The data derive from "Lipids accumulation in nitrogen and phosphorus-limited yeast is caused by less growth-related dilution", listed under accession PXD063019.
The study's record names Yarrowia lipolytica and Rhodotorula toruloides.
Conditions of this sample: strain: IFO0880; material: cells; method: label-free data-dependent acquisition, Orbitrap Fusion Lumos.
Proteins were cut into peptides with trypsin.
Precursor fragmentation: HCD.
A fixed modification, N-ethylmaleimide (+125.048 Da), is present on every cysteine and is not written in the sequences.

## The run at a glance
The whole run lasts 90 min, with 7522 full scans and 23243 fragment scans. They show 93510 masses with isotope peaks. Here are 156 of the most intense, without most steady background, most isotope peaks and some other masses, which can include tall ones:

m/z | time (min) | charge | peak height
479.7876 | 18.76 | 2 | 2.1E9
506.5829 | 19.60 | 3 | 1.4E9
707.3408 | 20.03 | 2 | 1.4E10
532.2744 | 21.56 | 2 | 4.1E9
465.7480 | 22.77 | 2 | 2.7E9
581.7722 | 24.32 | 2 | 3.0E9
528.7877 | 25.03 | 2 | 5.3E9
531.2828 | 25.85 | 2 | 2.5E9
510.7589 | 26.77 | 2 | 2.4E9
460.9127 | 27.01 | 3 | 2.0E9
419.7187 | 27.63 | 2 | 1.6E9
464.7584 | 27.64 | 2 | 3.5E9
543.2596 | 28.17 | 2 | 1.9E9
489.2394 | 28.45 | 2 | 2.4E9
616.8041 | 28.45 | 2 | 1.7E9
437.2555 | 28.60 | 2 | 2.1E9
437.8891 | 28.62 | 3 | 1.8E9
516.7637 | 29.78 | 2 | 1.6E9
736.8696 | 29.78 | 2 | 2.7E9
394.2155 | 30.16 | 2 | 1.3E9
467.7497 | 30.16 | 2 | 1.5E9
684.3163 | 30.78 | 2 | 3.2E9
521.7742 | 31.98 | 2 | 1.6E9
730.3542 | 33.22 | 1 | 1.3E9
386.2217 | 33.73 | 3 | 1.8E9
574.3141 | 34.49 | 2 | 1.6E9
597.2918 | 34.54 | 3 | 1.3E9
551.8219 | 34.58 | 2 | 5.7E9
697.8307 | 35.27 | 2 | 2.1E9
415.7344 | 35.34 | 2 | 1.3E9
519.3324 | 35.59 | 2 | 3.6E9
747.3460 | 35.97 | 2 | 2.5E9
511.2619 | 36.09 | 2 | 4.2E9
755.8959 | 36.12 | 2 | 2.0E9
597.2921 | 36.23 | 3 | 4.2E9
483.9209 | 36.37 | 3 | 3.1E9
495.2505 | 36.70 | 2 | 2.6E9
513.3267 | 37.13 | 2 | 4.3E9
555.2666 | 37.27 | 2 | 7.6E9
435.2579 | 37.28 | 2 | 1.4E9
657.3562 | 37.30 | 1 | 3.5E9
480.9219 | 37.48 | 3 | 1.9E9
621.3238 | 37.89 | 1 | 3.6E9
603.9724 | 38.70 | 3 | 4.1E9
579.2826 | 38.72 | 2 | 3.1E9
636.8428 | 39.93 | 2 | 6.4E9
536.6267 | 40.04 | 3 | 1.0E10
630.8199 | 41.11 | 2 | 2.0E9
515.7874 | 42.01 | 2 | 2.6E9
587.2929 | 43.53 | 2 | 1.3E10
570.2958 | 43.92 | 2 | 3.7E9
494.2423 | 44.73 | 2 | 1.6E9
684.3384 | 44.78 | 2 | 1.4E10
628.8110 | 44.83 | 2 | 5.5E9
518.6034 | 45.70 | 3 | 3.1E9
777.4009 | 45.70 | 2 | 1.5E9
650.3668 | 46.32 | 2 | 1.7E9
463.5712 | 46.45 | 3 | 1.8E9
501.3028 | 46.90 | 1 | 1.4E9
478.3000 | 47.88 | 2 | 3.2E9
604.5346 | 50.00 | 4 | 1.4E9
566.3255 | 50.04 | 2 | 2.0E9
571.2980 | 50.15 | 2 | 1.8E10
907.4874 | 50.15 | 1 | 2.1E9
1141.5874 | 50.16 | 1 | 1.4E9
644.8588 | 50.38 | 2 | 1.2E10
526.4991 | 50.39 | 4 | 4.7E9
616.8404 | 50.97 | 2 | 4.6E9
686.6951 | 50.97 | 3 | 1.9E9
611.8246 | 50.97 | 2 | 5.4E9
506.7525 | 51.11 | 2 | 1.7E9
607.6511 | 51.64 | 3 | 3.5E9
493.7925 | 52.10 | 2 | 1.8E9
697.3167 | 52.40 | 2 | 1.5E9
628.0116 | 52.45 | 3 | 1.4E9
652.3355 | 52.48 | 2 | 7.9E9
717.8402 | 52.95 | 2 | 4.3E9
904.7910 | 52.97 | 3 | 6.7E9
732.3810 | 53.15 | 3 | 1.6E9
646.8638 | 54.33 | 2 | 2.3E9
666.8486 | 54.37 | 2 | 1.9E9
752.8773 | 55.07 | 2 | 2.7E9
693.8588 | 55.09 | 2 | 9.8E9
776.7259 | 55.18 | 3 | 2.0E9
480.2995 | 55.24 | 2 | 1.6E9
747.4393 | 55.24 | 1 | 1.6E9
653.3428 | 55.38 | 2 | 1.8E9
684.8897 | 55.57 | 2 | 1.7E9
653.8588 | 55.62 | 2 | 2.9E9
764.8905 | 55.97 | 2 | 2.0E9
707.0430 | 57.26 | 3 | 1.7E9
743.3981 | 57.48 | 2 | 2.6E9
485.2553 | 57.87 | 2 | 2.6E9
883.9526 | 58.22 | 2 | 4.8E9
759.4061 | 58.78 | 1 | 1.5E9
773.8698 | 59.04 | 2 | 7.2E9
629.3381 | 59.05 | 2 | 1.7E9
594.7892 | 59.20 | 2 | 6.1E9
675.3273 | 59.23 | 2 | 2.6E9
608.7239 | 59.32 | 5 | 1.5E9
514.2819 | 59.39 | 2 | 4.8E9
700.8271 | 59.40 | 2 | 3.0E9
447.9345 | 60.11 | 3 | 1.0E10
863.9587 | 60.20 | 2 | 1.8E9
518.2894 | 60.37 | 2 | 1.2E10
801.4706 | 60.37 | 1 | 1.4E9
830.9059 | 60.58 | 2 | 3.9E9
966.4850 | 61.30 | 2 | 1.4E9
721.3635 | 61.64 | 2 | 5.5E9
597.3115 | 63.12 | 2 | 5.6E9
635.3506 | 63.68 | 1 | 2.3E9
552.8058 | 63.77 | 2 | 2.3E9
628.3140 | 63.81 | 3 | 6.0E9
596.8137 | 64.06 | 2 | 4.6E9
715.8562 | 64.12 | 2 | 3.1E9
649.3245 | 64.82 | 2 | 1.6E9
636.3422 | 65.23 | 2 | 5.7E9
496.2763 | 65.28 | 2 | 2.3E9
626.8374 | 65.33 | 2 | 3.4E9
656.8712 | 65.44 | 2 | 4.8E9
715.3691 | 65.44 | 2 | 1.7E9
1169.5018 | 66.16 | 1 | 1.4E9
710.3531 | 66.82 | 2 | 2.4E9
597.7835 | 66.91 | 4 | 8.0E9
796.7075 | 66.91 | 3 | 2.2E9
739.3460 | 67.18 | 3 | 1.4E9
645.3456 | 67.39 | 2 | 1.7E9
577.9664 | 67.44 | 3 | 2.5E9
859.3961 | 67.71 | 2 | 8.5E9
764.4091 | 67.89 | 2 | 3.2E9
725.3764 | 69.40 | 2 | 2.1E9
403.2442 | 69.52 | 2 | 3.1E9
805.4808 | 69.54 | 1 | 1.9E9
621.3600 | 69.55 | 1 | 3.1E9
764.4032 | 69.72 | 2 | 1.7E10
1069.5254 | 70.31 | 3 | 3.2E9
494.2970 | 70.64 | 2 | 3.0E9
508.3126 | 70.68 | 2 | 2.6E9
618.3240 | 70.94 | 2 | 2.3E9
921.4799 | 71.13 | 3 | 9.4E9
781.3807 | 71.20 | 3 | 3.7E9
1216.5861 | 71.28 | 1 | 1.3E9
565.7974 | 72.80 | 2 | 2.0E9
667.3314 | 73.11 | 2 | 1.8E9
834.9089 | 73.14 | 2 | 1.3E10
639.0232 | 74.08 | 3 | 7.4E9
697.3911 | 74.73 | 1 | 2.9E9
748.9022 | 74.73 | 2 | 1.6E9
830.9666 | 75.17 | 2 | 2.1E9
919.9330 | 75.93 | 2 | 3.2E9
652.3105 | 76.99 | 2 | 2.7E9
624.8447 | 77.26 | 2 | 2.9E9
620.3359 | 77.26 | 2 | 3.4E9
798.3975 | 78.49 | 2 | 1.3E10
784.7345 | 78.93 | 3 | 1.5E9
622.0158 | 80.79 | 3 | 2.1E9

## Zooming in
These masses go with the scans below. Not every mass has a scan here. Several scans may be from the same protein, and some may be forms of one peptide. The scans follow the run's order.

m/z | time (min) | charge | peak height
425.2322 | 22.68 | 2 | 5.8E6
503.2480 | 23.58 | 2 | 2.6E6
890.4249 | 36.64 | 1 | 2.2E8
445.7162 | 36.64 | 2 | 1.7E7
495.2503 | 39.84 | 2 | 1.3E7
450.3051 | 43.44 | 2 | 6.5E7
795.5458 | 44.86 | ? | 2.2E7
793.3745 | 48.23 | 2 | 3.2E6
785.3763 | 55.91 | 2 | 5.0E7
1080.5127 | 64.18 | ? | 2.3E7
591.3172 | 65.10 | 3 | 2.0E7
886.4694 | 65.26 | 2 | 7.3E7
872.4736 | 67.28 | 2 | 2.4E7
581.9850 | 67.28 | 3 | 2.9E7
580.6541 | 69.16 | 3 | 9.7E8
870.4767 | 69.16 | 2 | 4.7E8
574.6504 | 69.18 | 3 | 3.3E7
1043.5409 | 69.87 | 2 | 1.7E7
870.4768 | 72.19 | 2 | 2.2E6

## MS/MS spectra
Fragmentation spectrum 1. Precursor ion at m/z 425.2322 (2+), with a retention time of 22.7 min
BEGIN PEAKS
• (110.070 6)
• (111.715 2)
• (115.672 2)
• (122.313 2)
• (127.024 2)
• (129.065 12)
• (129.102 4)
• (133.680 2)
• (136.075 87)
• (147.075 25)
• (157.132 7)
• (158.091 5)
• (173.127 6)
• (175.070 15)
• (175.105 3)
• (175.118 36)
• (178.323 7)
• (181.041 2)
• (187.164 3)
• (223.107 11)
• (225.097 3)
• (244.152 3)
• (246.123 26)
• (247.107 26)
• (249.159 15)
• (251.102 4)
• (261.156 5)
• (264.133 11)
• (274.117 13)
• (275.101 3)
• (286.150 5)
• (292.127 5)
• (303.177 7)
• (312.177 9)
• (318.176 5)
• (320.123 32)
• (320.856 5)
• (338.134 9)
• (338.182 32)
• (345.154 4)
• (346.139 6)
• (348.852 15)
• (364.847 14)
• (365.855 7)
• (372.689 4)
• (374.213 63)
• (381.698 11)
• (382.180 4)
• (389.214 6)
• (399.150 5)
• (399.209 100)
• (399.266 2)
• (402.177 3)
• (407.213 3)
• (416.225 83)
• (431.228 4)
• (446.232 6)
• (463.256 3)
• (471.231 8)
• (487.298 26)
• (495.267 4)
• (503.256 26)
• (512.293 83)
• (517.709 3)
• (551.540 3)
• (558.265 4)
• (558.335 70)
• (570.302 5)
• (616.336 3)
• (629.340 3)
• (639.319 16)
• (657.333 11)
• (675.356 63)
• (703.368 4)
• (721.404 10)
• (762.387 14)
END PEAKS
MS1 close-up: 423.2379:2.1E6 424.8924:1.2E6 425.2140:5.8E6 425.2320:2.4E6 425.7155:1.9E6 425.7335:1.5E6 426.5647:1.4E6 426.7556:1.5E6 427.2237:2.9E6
Best hit: QYAIAQR (very strong)
Source protein: Noc2p family-domain containing protein (AAT19DRAFT_9384, A0A2T0A224)
Fragment annotation: 136.075: imm(Y), 158.091: y(1)-NH3, 175.118: y(1), 244.152: y(4) 2+, 264.133: a(2), 274.117: b(2)-H2O, 275.101: b(2)-NH3, 286.150: y(2)-NH3, 292.127: b(2), 303.177: y(2), 345.154: b(3)-H2O, 346.139: b(3)-NH3, 374.213: y(3), 416.225: parent-H2O 2+, 487.298: y(4), 558.335: y(5), 657.333: b(6)-H2O, 721.404: y(6)

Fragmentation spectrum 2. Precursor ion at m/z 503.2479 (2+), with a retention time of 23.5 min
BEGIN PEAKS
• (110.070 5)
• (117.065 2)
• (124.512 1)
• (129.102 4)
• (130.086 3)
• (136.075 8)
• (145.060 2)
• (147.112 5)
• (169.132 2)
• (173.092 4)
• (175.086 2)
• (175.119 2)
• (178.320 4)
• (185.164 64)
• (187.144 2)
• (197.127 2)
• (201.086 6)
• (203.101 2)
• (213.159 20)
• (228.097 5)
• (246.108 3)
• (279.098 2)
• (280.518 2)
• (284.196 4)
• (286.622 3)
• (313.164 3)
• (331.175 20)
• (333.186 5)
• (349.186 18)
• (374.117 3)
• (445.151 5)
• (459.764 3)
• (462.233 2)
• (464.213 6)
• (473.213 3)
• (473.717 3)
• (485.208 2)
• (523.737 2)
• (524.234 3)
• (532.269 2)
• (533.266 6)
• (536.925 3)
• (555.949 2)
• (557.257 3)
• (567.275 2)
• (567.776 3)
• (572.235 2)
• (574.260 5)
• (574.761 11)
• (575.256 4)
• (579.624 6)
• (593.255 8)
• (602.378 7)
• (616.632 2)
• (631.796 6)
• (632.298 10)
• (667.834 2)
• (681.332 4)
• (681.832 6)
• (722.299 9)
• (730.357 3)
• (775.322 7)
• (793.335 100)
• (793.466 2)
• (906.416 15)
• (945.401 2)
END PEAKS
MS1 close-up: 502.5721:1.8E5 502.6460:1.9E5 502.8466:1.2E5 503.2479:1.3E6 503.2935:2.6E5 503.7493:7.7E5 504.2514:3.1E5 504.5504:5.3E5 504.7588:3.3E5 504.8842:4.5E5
Best hit: VIAEEDW[Oxidation]K (moderate)
Source protein: Triosephosphate isomerase (AAT19DRAFT_9300, A0A2T0A1U1), if the peptide is right
Fragment annotation: 129.102: y(1)-H2O, 130.086: y(1)-NH3, 147.112: y(1), 173.092: internal AE-CO, 185.164: a(2), 201.086: internal AE, 213.159: b(2), 284.196: b(3), 331.175: y(2)-H2O, 349.186: y(2), 374.117: internal EED, 464.213: y(3), 593.255: y(4), 722.299: y(5), 775.322: y(6)-H2O, 793.335: y(6), 906.416: y(7)

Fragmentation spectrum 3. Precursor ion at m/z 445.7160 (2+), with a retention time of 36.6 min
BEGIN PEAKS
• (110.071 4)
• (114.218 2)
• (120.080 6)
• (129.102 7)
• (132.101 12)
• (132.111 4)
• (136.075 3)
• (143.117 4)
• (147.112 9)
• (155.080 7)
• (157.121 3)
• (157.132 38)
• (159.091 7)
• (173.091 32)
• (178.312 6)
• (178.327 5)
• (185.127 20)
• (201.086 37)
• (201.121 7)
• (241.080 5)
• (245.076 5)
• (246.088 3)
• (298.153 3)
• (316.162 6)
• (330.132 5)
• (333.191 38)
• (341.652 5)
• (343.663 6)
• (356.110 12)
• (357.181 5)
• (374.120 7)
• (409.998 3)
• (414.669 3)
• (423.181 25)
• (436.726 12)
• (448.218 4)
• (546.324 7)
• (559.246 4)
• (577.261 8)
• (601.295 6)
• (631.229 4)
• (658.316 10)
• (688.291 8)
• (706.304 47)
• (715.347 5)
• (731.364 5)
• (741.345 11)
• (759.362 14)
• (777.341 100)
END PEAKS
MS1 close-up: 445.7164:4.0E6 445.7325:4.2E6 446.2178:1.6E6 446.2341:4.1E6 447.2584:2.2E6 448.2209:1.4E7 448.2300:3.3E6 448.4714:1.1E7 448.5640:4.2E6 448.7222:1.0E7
Best hit: IAEEDWK (very strong)
Source protein: Triosephosphate isomerase (AAT19DRAFT_9300, A0A2T0A1U1)
Fragment annotation: 129.102: y(1)-H2O, 147.112: y(1), 157.132: a(2), 159.091: imm(W), 173.091: internal AE-CO, 185.127: b(2), 201.086: internal AE, 245.076: internal ED, 316.162: y(2)-NH3, 333.191: y(2), 356.110: internal EED-H2O, 374.120: internal EED, 448.218: y(3), 559.246: y(4)-H2O, 577.261: y(4), 688.291: y(5)-H2O, 706.304: y(5), 777.341: y(6)

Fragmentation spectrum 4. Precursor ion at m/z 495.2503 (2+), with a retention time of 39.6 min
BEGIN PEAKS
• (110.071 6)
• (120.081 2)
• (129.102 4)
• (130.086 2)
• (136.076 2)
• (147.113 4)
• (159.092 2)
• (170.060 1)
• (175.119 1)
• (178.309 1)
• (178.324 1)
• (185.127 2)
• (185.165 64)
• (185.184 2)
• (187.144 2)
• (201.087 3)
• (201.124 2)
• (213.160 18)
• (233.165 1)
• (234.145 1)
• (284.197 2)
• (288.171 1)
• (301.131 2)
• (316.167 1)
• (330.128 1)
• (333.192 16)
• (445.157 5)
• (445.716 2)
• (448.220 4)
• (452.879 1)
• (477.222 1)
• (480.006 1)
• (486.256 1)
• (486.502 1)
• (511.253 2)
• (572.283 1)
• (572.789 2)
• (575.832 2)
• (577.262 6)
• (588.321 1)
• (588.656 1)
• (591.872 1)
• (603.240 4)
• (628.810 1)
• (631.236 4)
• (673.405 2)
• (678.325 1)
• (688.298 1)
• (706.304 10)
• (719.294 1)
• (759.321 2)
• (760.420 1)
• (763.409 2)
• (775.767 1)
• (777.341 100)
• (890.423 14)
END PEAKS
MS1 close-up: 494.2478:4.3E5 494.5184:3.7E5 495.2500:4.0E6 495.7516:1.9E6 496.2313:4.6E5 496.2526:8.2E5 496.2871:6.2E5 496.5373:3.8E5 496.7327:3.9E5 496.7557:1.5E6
Compared with scan 3, the neutral mass is about 99.07 Da heavier. The peaks in common include that scan's y(1), y(2), y(3), y(4), y(5) and y(6). Moved by the same mass: scan 3's b(2) to 284.197 (b(3) here).
Best hit: VIAEEDWK (very strong)
Source protein: Triosephosphate isomerase (AAT19DRAFT_9300, A0A2T0A1U1)
Fragment annotation: 129.102: y(1)-H2O, 130.086: y(1)-NH3, 147.113: y(1), 159.092: imm(W), 185.127: internal IA, 185.165: a(2), 201.087: internal AE, 213.160: b(2), 284.197: b(3), 316.167: y(2)-NH3, 330.128: internal AEE, 333.192: y(2), 445.157: internal AEED, 445.716: y(7) 2+, 448.220: y(3), 577.262: y(4), 688.298: y(5)-H2O, 706.304: y(5), 777.341: y(6), 890.423: y(7)

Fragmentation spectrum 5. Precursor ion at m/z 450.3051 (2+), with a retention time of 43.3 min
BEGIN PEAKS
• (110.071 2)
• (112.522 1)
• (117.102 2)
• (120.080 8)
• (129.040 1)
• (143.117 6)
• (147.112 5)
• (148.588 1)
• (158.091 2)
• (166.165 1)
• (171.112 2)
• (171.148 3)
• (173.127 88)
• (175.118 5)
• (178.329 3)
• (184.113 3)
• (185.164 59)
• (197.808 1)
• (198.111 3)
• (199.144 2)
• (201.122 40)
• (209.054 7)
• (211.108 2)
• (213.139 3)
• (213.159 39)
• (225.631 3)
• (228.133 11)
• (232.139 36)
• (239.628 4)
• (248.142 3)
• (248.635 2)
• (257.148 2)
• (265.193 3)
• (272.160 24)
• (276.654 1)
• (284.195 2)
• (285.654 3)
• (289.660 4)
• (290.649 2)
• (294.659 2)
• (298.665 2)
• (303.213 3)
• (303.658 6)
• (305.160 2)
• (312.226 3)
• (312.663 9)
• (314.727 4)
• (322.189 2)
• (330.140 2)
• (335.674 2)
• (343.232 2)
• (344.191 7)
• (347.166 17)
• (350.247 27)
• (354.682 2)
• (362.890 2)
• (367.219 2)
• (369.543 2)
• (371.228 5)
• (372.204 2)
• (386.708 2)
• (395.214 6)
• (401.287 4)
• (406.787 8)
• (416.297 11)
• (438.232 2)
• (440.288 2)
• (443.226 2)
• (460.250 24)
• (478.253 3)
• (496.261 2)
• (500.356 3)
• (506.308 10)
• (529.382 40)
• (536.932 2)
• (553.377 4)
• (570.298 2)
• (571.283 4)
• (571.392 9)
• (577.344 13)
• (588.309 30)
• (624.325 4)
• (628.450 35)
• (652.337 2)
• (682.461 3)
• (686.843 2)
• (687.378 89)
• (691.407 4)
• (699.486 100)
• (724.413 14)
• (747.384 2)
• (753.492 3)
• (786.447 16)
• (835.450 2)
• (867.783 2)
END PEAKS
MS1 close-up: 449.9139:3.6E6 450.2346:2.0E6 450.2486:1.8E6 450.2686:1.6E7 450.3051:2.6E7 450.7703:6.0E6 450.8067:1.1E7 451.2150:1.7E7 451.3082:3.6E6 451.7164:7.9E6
Best hit: SLAVLLRK (very strong)
Source protein: Noc2p family-domain containing protein (AAT19DRAFT_9384, A0A2T0A224)
Fragment annotation: 143.117: internal AV-CO, 147.112: y(1), 171.112: internal AV, 173.127: a(2), 185.164: internal VL-CO, 201.122: b(2), 213.159: internal VL, 265.193: y(4) 2+, 272.160: b(3), 284.195: internal LAV, 303.213: y(2), 314.727: y(5) 2+, 343.232: a(4), 350.247: y(6) 2+, 371.228: b(4), 406.787: y(7) 2+, 416.297: y(3), 529.382: y(4), 628.450: y(5), 682.461: y(6)-NH3, 699.486: y(6), 753.492: b(7)
Likely interfering peptide: RTHTQFAALFR (3+, m/z 449.91): 175.118: y(1), 322.189: y(2), 395.214: b(3), 496.261: b(4), 506.308: y(4), 577.344: y(5), 724.413: y(6)

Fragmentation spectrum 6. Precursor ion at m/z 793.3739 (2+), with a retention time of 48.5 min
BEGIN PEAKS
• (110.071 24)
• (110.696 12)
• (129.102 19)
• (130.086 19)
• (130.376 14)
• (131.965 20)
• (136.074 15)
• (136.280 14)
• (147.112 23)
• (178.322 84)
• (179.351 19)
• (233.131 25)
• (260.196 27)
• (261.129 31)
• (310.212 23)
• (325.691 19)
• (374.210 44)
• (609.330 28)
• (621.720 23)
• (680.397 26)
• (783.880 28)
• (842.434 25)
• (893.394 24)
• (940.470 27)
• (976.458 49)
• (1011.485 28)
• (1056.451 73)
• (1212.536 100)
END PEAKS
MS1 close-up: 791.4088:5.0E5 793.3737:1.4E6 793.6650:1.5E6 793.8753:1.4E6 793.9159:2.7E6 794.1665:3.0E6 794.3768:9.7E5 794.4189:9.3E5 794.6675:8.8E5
Best hit: M[Oxidation]LLGVYEGGASDETK (strong)
Source protein: Noc2p family-domain containing protein (AAT19DRAFT_9384, A0A2T0A224)
Fragment annotation: 129.102: y(1)-H2O, 130.086: y(1)-NH3, 136.074: imm(Y), 147.112: y(1), 233.131: a(2), 261.129: b(2), 310.212: b(3)-CH4SO, 374.210: b(3), 893.394: y(9), 1056.451: y(10), 1212.536: y(12)

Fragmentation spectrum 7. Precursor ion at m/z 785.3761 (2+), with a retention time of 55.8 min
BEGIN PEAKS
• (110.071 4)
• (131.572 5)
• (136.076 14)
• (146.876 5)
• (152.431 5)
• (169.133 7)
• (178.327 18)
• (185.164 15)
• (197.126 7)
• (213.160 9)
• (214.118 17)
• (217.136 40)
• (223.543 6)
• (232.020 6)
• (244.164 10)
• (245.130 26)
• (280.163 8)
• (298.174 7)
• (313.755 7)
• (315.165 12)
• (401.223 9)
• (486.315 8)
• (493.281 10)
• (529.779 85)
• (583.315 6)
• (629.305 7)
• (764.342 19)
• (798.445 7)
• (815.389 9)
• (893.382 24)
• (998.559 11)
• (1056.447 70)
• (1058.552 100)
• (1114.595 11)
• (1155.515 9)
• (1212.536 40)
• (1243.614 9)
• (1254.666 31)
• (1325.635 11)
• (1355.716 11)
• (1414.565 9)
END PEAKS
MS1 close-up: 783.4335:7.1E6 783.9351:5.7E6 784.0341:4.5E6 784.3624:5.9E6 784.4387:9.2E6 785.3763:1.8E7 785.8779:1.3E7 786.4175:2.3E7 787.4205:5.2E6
Relative to scan 6, the neutral mass is about 16.00 Da lighter. Shared peaks include that scan's y(9), y(10) and y(12). Shifted by that mass: that scan's b(2) to 245.130.
Best hit: MLLGVYEGGASDETK (strong)
Source protein: Noc2p family-domain containing protein (AAT19DRAFT_9384, A0A2T0A224)
Fragment annotation: 136.076: imm(Y), 217.136: a(2), 245.130: b(2), 764.342: y(8), 893.382: y(9), 1056.447: y(10), 1155.515: y(11), 1212.536: y(12)

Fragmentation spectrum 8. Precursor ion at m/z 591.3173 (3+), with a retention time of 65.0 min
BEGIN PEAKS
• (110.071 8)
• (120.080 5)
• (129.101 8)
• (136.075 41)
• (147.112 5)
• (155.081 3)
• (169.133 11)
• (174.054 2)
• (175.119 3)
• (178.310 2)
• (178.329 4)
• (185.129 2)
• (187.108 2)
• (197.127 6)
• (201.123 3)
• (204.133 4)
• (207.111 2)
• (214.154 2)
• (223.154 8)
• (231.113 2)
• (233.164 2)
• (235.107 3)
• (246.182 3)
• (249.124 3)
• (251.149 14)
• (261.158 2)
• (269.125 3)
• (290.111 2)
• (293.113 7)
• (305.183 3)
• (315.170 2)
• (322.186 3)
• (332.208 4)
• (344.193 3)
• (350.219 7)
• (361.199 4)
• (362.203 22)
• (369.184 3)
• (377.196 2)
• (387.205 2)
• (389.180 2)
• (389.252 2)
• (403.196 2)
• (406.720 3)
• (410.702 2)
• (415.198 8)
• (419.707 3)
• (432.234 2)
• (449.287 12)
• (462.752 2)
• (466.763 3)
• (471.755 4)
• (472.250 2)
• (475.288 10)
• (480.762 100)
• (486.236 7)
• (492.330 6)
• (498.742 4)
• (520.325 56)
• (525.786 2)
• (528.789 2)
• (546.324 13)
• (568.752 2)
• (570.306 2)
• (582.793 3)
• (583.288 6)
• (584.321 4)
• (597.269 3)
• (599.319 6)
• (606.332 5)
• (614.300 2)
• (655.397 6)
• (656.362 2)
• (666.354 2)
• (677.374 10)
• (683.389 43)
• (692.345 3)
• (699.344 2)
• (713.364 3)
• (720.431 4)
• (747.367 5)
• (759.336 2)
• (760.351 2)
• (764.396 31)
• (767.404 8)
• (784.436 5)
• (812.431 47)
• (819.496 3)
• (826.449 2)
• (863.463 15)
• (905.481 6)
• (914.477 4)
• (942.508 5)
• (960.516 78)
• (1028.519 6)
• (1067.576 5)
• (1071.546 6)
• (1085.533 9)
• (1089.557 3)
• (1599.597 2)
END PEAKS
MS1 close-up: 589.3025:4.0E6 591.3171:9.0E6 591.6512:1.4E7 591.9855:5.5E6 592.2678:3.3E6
Best hit: HIVVAYEPVW[Dioxidation]AIGTGK (strong)
Source protein: Triosephosphate isomerase (AAT19DRAFT_9300, A0A2T0A1U1)
Fragment annotation: 110.071: imm(H), 129.101: y(1)-H2O, 136.075: imm(Y), 147.112: y(1), 169.133: internal PV-CO, 185.129: internal AI, 187.108: y(2)-NH3, 197.127: internal PV, 204.133: y(2), 207.111: internal AY-CO, 223.154: a(2), 235.107: internal AY, 251.149: b(2), 290.111: internal W[Dioxidation]A, 293.113: internal YE, 305.183: y(3), 332.208: b(3)-H2O, 344.193: y(4)-H2O, 350.219: b(3), 362.203: y(4), 389.180: internal VW[Dioxidation]A, 403.196: internal W[Dioxidation]AI, 406.720: b(7) 2+, 415.198: internal PVW[Dioxidation], 432.234: y(8) 2+, 449.287: b(4), 471.755: y(9)-H2O 2+, 472.250: y(9)-NH3 2+, 475.288: y(5), 480.762: y(9) 2+, 486.236: internal PVW[Dioxidation]A, 492.330: a(5), 520.325: b(5), 546.324: y(6), 599.319: internal PVW[Dioxidation]AI, 655.397: a(6), 683.389: b(6), 747.367: y(7)-NH3, 764.396: y(7), 784.436: a(7), 812.431: b(7), 863.463: y(8), 942.508: y(9)-H2O, 960.516: y(9), 1071.546: y(10)-H2O, 1089.557: y(10)

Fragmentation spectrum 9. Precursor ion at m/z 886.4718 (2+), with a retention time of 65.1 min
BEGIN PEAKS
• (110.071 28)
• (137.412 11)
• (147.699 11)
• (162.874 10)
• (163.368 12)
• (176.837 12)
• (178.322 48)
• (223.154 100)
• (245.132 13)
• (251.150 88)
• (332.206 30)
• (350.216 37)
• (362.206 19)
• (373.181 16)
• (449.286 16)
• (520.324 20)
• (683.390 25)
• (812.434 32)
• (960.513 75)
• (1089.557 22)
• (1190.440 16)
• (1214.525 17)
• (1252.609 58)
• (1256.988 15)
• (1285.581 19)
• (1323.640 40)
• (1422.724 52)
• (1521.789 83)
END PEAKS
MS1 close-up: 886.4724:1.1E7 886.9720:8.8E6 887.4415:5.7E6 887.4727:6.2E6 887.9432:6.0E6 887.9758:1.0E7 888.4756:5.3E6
Best hit: HIVVAYEPVW[Dioxidation]AIGTGK (very weak)
Source protein: Triosephosphate isomerase (AAT19DRAFT_9300, A0A2T0A1U1), if the peptide is right
Fragment annotation: 110.071: imm(H), 223.154: a(2), 251.150: b(2), 332.206: b(3)-H2O, 350.216: b(3), 362.206: y(4), 449.286: b(4), 520.324: b(5), 683.390: b(6), 812.434: b(7), 960.513: y(9), 1089.557: y(10), 1252.609: y(11), 1422.724: y(13), 1521.789: y(14)

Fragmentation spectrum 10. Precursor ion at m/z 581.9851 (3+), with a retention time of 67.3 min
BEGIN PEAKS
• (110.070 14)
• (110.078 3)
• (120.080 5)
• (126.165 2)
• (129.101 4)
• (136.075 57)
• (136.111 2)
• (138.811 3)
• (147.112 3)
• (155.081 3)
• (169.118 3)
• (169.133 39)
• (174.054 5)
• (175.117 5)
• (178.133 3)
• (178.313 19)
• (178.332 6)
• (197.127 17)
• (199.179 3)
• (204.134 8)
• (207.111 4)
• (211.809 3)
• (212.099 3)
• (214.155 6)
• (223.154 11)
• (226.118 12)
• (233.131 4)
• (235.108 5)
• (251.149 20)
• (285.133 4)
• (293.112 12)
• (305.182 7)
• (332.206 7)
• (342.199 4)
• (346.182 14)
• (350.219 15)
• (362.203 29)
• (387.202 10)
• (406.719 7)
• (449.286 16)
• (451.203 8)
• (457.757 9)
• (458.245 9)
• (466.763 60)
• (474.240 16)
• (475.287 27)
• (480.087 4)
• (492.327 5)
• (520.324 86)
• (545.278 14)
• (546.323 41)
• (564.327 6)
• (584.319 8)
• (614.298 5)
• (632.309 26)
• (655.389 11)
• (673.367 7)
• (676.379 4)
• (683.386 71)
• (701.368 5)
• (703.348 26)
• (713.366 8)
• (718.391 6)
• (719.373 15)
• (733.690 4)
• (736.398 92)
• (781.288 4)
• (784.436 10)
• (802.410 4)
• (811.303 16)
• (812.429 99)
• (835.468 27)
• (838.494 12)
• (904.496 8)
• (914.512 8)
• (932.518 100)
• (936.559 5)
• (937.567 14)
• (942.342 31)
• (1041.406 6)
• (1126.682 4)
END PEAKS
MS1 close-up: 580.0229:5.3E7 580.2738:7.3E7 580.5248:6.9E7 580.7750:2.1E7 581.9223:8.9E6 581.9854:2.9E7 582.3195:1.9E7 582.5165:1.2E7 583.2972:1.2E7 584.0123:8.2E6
Against scan 8, this peptide measures about 28.00 Da lighter. The peaks in common include scan 8's b(7), b(7) 2+, y(1), y(2), y(3), y(4), y(5) and y(6). Moved by the same mass, divided by the ion's charge: that scan's y(7) to 736.398, y(8) to 835.468, y(9) to 932.518, y(9) 2+ to 466.763.
Best hit: HIVVAYEPVW[Trp->Kynurenin]AIGTGK (strong)
Source protein: Triosephosphate isomerase (AAT19DRAFT_9300, A0A2T0A1U1)
Fragment annotation: 110.070: imm(H), 129.101: y(1)-H2O, 136.075: imm(Y), 147.112: y(1), 169.133: internal PV-CO, 197.127: internal PV, 204.134: y(2), 207.111: internal AY-CO, 223.154: a(2), 235.108: internal AY, 251.149: b(2), 293.112: internal YE, 305.182: y(3), 332.206: b(3)-H2O, 342.199: b(6) 2+, 350.219: b(3), 362.203: y(4), 387.202: internal PVW[Trp->Kynurenin], 406.719: b(7) 2+, 449.286: b(4), 457.757: y(9)-H2O 2+, 458.245: y(9)-NH3 2+, 466.763: y(9) 2+, 475.287: y(5), 492.327: a(5), 520.324: b(5), 546.323: y(6), 655.389: a(6), 683.386: b(6), 718.391: y(7)-H2O, 719.373: y(7)-NH3, 736.398: y(7), 784.436: a(7), 812.429: b(7), 835.468: y(8), 914.512: y(9)-H2O, 932.518: y(9)

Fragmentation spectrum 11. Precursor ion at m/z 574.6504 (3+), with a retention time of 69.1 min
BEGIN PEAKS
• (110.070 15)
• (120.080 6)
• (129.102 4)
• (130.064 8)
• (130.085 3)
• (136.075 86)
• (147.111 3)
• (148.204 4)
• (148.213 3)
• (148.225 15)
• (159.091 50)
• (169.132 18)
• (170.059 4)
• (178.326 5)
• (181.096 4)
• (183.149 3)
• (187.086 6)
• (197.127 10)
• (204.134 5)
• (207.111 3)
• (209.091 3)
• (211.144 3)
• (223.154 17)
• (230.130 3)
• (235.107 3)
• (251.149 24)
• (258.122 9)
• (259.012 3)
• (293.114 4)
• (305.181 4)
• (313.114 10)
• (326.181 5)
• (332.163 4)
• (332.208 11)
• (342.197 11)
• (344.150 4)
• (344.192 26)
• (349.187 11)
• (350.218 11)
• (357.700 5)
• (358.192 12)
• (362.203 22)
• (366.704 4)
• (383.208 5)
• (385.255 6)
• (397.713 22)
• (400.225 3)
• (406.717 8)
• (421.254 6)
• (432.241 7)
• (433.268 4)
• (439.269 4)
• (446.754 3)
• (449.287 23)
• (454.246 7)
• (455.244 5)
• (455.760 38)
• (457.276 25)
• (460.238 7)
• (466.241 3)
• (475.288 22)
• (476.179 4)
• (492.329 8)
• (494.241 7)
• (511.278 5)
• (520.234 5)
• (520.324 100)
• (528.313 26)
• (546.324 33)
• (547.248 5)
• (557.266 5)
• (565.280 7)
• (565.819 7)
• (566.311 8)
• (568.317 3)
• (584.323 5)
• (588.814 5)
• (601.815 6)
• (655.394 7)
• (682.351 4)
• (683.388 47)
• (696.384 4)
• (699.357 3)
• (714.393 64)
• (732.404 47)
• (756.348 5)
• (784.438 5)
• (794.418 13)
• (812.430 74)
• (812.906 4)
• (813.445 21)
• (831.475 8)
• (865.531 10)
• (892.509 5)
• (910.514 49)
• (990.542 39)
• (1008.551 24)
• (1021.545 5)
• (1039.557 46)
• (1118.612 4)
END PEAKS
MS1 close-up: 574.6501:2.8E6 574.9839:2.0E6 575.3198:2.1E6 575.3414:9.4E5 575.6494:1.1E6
Best hit: unassigned

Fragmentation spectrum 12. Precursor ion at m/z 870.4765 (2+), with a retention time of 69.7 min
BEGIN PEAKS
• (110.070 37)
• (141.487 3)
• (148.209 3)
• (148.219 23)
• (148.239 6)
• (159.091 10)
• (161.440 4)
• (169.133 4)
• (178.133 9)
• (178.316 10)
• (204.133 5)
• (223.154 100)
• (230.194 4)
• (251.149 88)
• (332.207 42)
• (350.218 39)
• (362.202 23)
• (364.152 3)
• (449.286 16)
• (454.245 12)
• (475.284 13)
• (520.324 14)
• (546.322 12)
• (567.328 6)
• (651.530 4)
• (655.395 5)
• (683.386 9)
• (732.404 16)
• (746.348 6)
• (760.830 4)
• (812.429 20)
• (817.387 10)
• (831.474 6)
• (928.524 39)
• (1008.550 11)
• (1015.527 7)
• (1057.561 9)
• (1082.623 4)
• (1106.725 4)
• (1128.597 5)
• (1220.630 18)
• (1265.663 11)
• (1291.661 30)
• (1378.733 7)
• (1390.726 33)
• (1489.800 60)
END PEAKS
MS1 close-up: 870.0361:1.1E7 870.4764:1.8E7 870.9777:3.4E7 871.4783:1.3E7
Relative to scan 10, the neutral mass is about 4.00 Da lighter. Recurring here: scan 10's b(4), b(5), b(6), b(7), y(2), y(4), y(5) and y(6). Moved by the same mass: that scan's y(7) to 732.404, y(8) to 831.474, y(9) to 928.524.
Best hit: HIVVAYEPVWAIGTGK (very strong)
Source protein: Triosephosphate isomerase (AAT19DRAFT_9300, A0A2T0A1U1)
Fragment annotation: 110.070: imm(H), 159.091: imm(W), 204.133: y(2), 223.154: a(2), 251.149: b(2), 332.207: b(3)-H2O, 350.218: b(3), 362.202: y(4), 364.152: internal AYE, 449.286: b(4), 454.245: internal PVWA, 475.284: y(5), 520.324: b(5), 546.322: y(6), 567.328: internal PVWAI, 655.395: a(6), 683.386: b(6), 732.404: y(7), 812.429: b(7), 831.474: y(8), 928.524: y(9), 1008.550: b(9), 1057.561: y(10), 1220.630: y(11), 1265.663: b(11), 1291.661: y(12), 1378.733: b(12), 1390.726: y(13), 1489.800: y(14)

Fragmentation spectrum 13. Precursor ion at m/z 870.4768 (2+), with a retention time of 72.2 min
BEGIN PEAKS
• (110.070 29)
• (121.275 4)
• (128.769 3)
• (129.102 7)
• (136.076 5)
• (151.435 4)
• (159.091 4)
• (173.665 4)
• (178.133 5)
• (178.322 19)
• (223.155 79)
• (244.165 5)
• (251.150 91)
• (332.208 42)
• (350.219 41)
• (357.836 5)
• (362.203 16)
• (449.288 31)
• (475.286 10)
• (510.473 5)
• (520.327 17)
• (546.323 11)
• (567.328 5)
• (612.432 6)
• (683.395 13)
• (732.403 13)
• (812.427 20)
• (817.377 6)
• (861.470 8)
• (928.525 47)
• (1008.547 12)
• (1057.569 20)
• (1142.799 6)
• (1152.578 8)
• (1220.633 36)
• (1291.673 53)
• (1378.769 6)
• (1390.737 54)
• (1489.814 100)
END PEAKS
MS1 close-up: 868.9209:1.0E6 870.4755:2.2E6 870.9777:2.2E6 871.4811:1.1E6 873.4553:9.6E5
The same precursor as scan 12, but 2 min later. Recurring here: that scan's y(6), y(7), y(9), y(10), y(11), y(12), y(13) and y(14).
Best hit: HIVVAYEPVWAIGTGK (very strong)
Source protein: Triosephosphate isomerase (AAT19DRAFT_9300, A0A2T0A1U1)
Fragment annotation: 110.070: imm(H), 129.102: y(1)-H2O, 136.076: imm(Y), 159.091: imm(W), 223.155: a(2), 251.150: b(2), 332.208: b(3)-H2O, 350.219: b(3), 362.203: y(4), 449.288: b(4), 475.286: y(5), 520.327: b(5), 546.323: y(6), 567.328: internal PVWAI, 683.395: b(6), 732.403: y(7), 812.427: b(7), 861.470: parent-H2O 2+, 928.525: y(9), 1008.547: b(9), 1057.569: y(10), 1220.633: y(11), 1291.673: y(12), 1378.769: b(12), 1390.737: y(13), 1489.814: y(14)

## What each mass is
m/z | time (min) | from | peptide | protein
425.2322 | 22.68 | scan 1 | QYAIAQR | Noc2p family-domain containing protein (A0A2T0A224)
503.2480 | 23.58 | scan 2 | VIAEEDW[Oxidation]K (uncertain) | Triosephosphate isomerase (A0A2T0A1U1), if the peptide is right
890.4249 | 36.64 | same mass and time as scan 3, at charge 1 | IAEEDWK | Triosephosphate isomerase (A0A2T0A1U1)
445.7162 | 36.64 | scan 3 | IAEEDWK | Triosephosphate isomerase (A0A2T0A1U1)
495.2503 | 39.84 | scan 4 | VIAEEDWK | Triosephosphate isomerase (A0A2T0A1U1)
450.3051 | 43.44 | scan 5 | SLAVLLRK | Noc2p family-domain containing protein (A0A2T0A224)
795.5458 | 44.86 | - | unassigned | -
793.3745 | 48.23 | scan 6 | M[Oxidation]LLGVYEGGASDETK | Noc2p family-domain containing protein (A0A2T0A224)
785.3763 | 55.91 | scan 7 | MLLGVYEGGASDETK | Noc2p family-domain containing protein (A0A2T0A224)
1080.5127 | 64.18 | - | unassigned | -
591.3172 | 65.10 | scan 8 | HIVVAYEPVW[Dioxidation]AIGTGK | Triosephosphate isomerase (A0A2T0A1U1)
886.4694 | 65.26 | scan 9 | HIVVAYEPVW[Dioxidation]AIGTGK (only a guess) | Triosephosphate isomerase (A0A2T0A1U1), if the peptide is right
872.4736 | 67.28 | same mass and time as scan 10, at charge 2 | HIVVAYEPVW[Trp->Kynurenin]AIGTGK | Triosephosphate isomerase (A0A2T0A1U1)
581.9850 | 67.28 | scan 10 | HIVVAYEPVW[Trp->Kynurenin]AIGTGK | Triosephosphate isomerase (A0A2T0A1U1)
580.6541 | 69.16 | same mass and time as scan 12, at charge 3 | HIVVAYEPVWAIGTGK | Triosephosphate isomerase (A0A2T0A1U1)
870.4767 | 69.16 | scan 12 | HIVVAYEPVWAIGTGK | Triosephosphate isomerase (A0A2T0A1U1)
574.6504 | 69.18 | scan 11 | unassigned | -
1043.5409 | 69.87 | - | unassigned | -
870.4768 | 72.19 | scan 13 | HIVVAYEPVWAIGTGK | Triosephosphate isomerase (A0A2T0A1U1)

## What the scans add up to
- Scans 1, 5, 6 and 7: 3 peptides of Noc2p family-domain containing protein (AAT19DRAFT_9384, A0A2T0A224). These scans cover residues 299-305, 355-369 and 446-453 of its 717 residues.
- Scans 3, 4, 8, 10, 12 and 13: 3 peptides of Triosephosphate isomerase (AAT19DRAFT_9300, A0A2T0A1U1). These scans cover residues 153-176 of its 259 residues. Scans 2 and 9 may belong here too.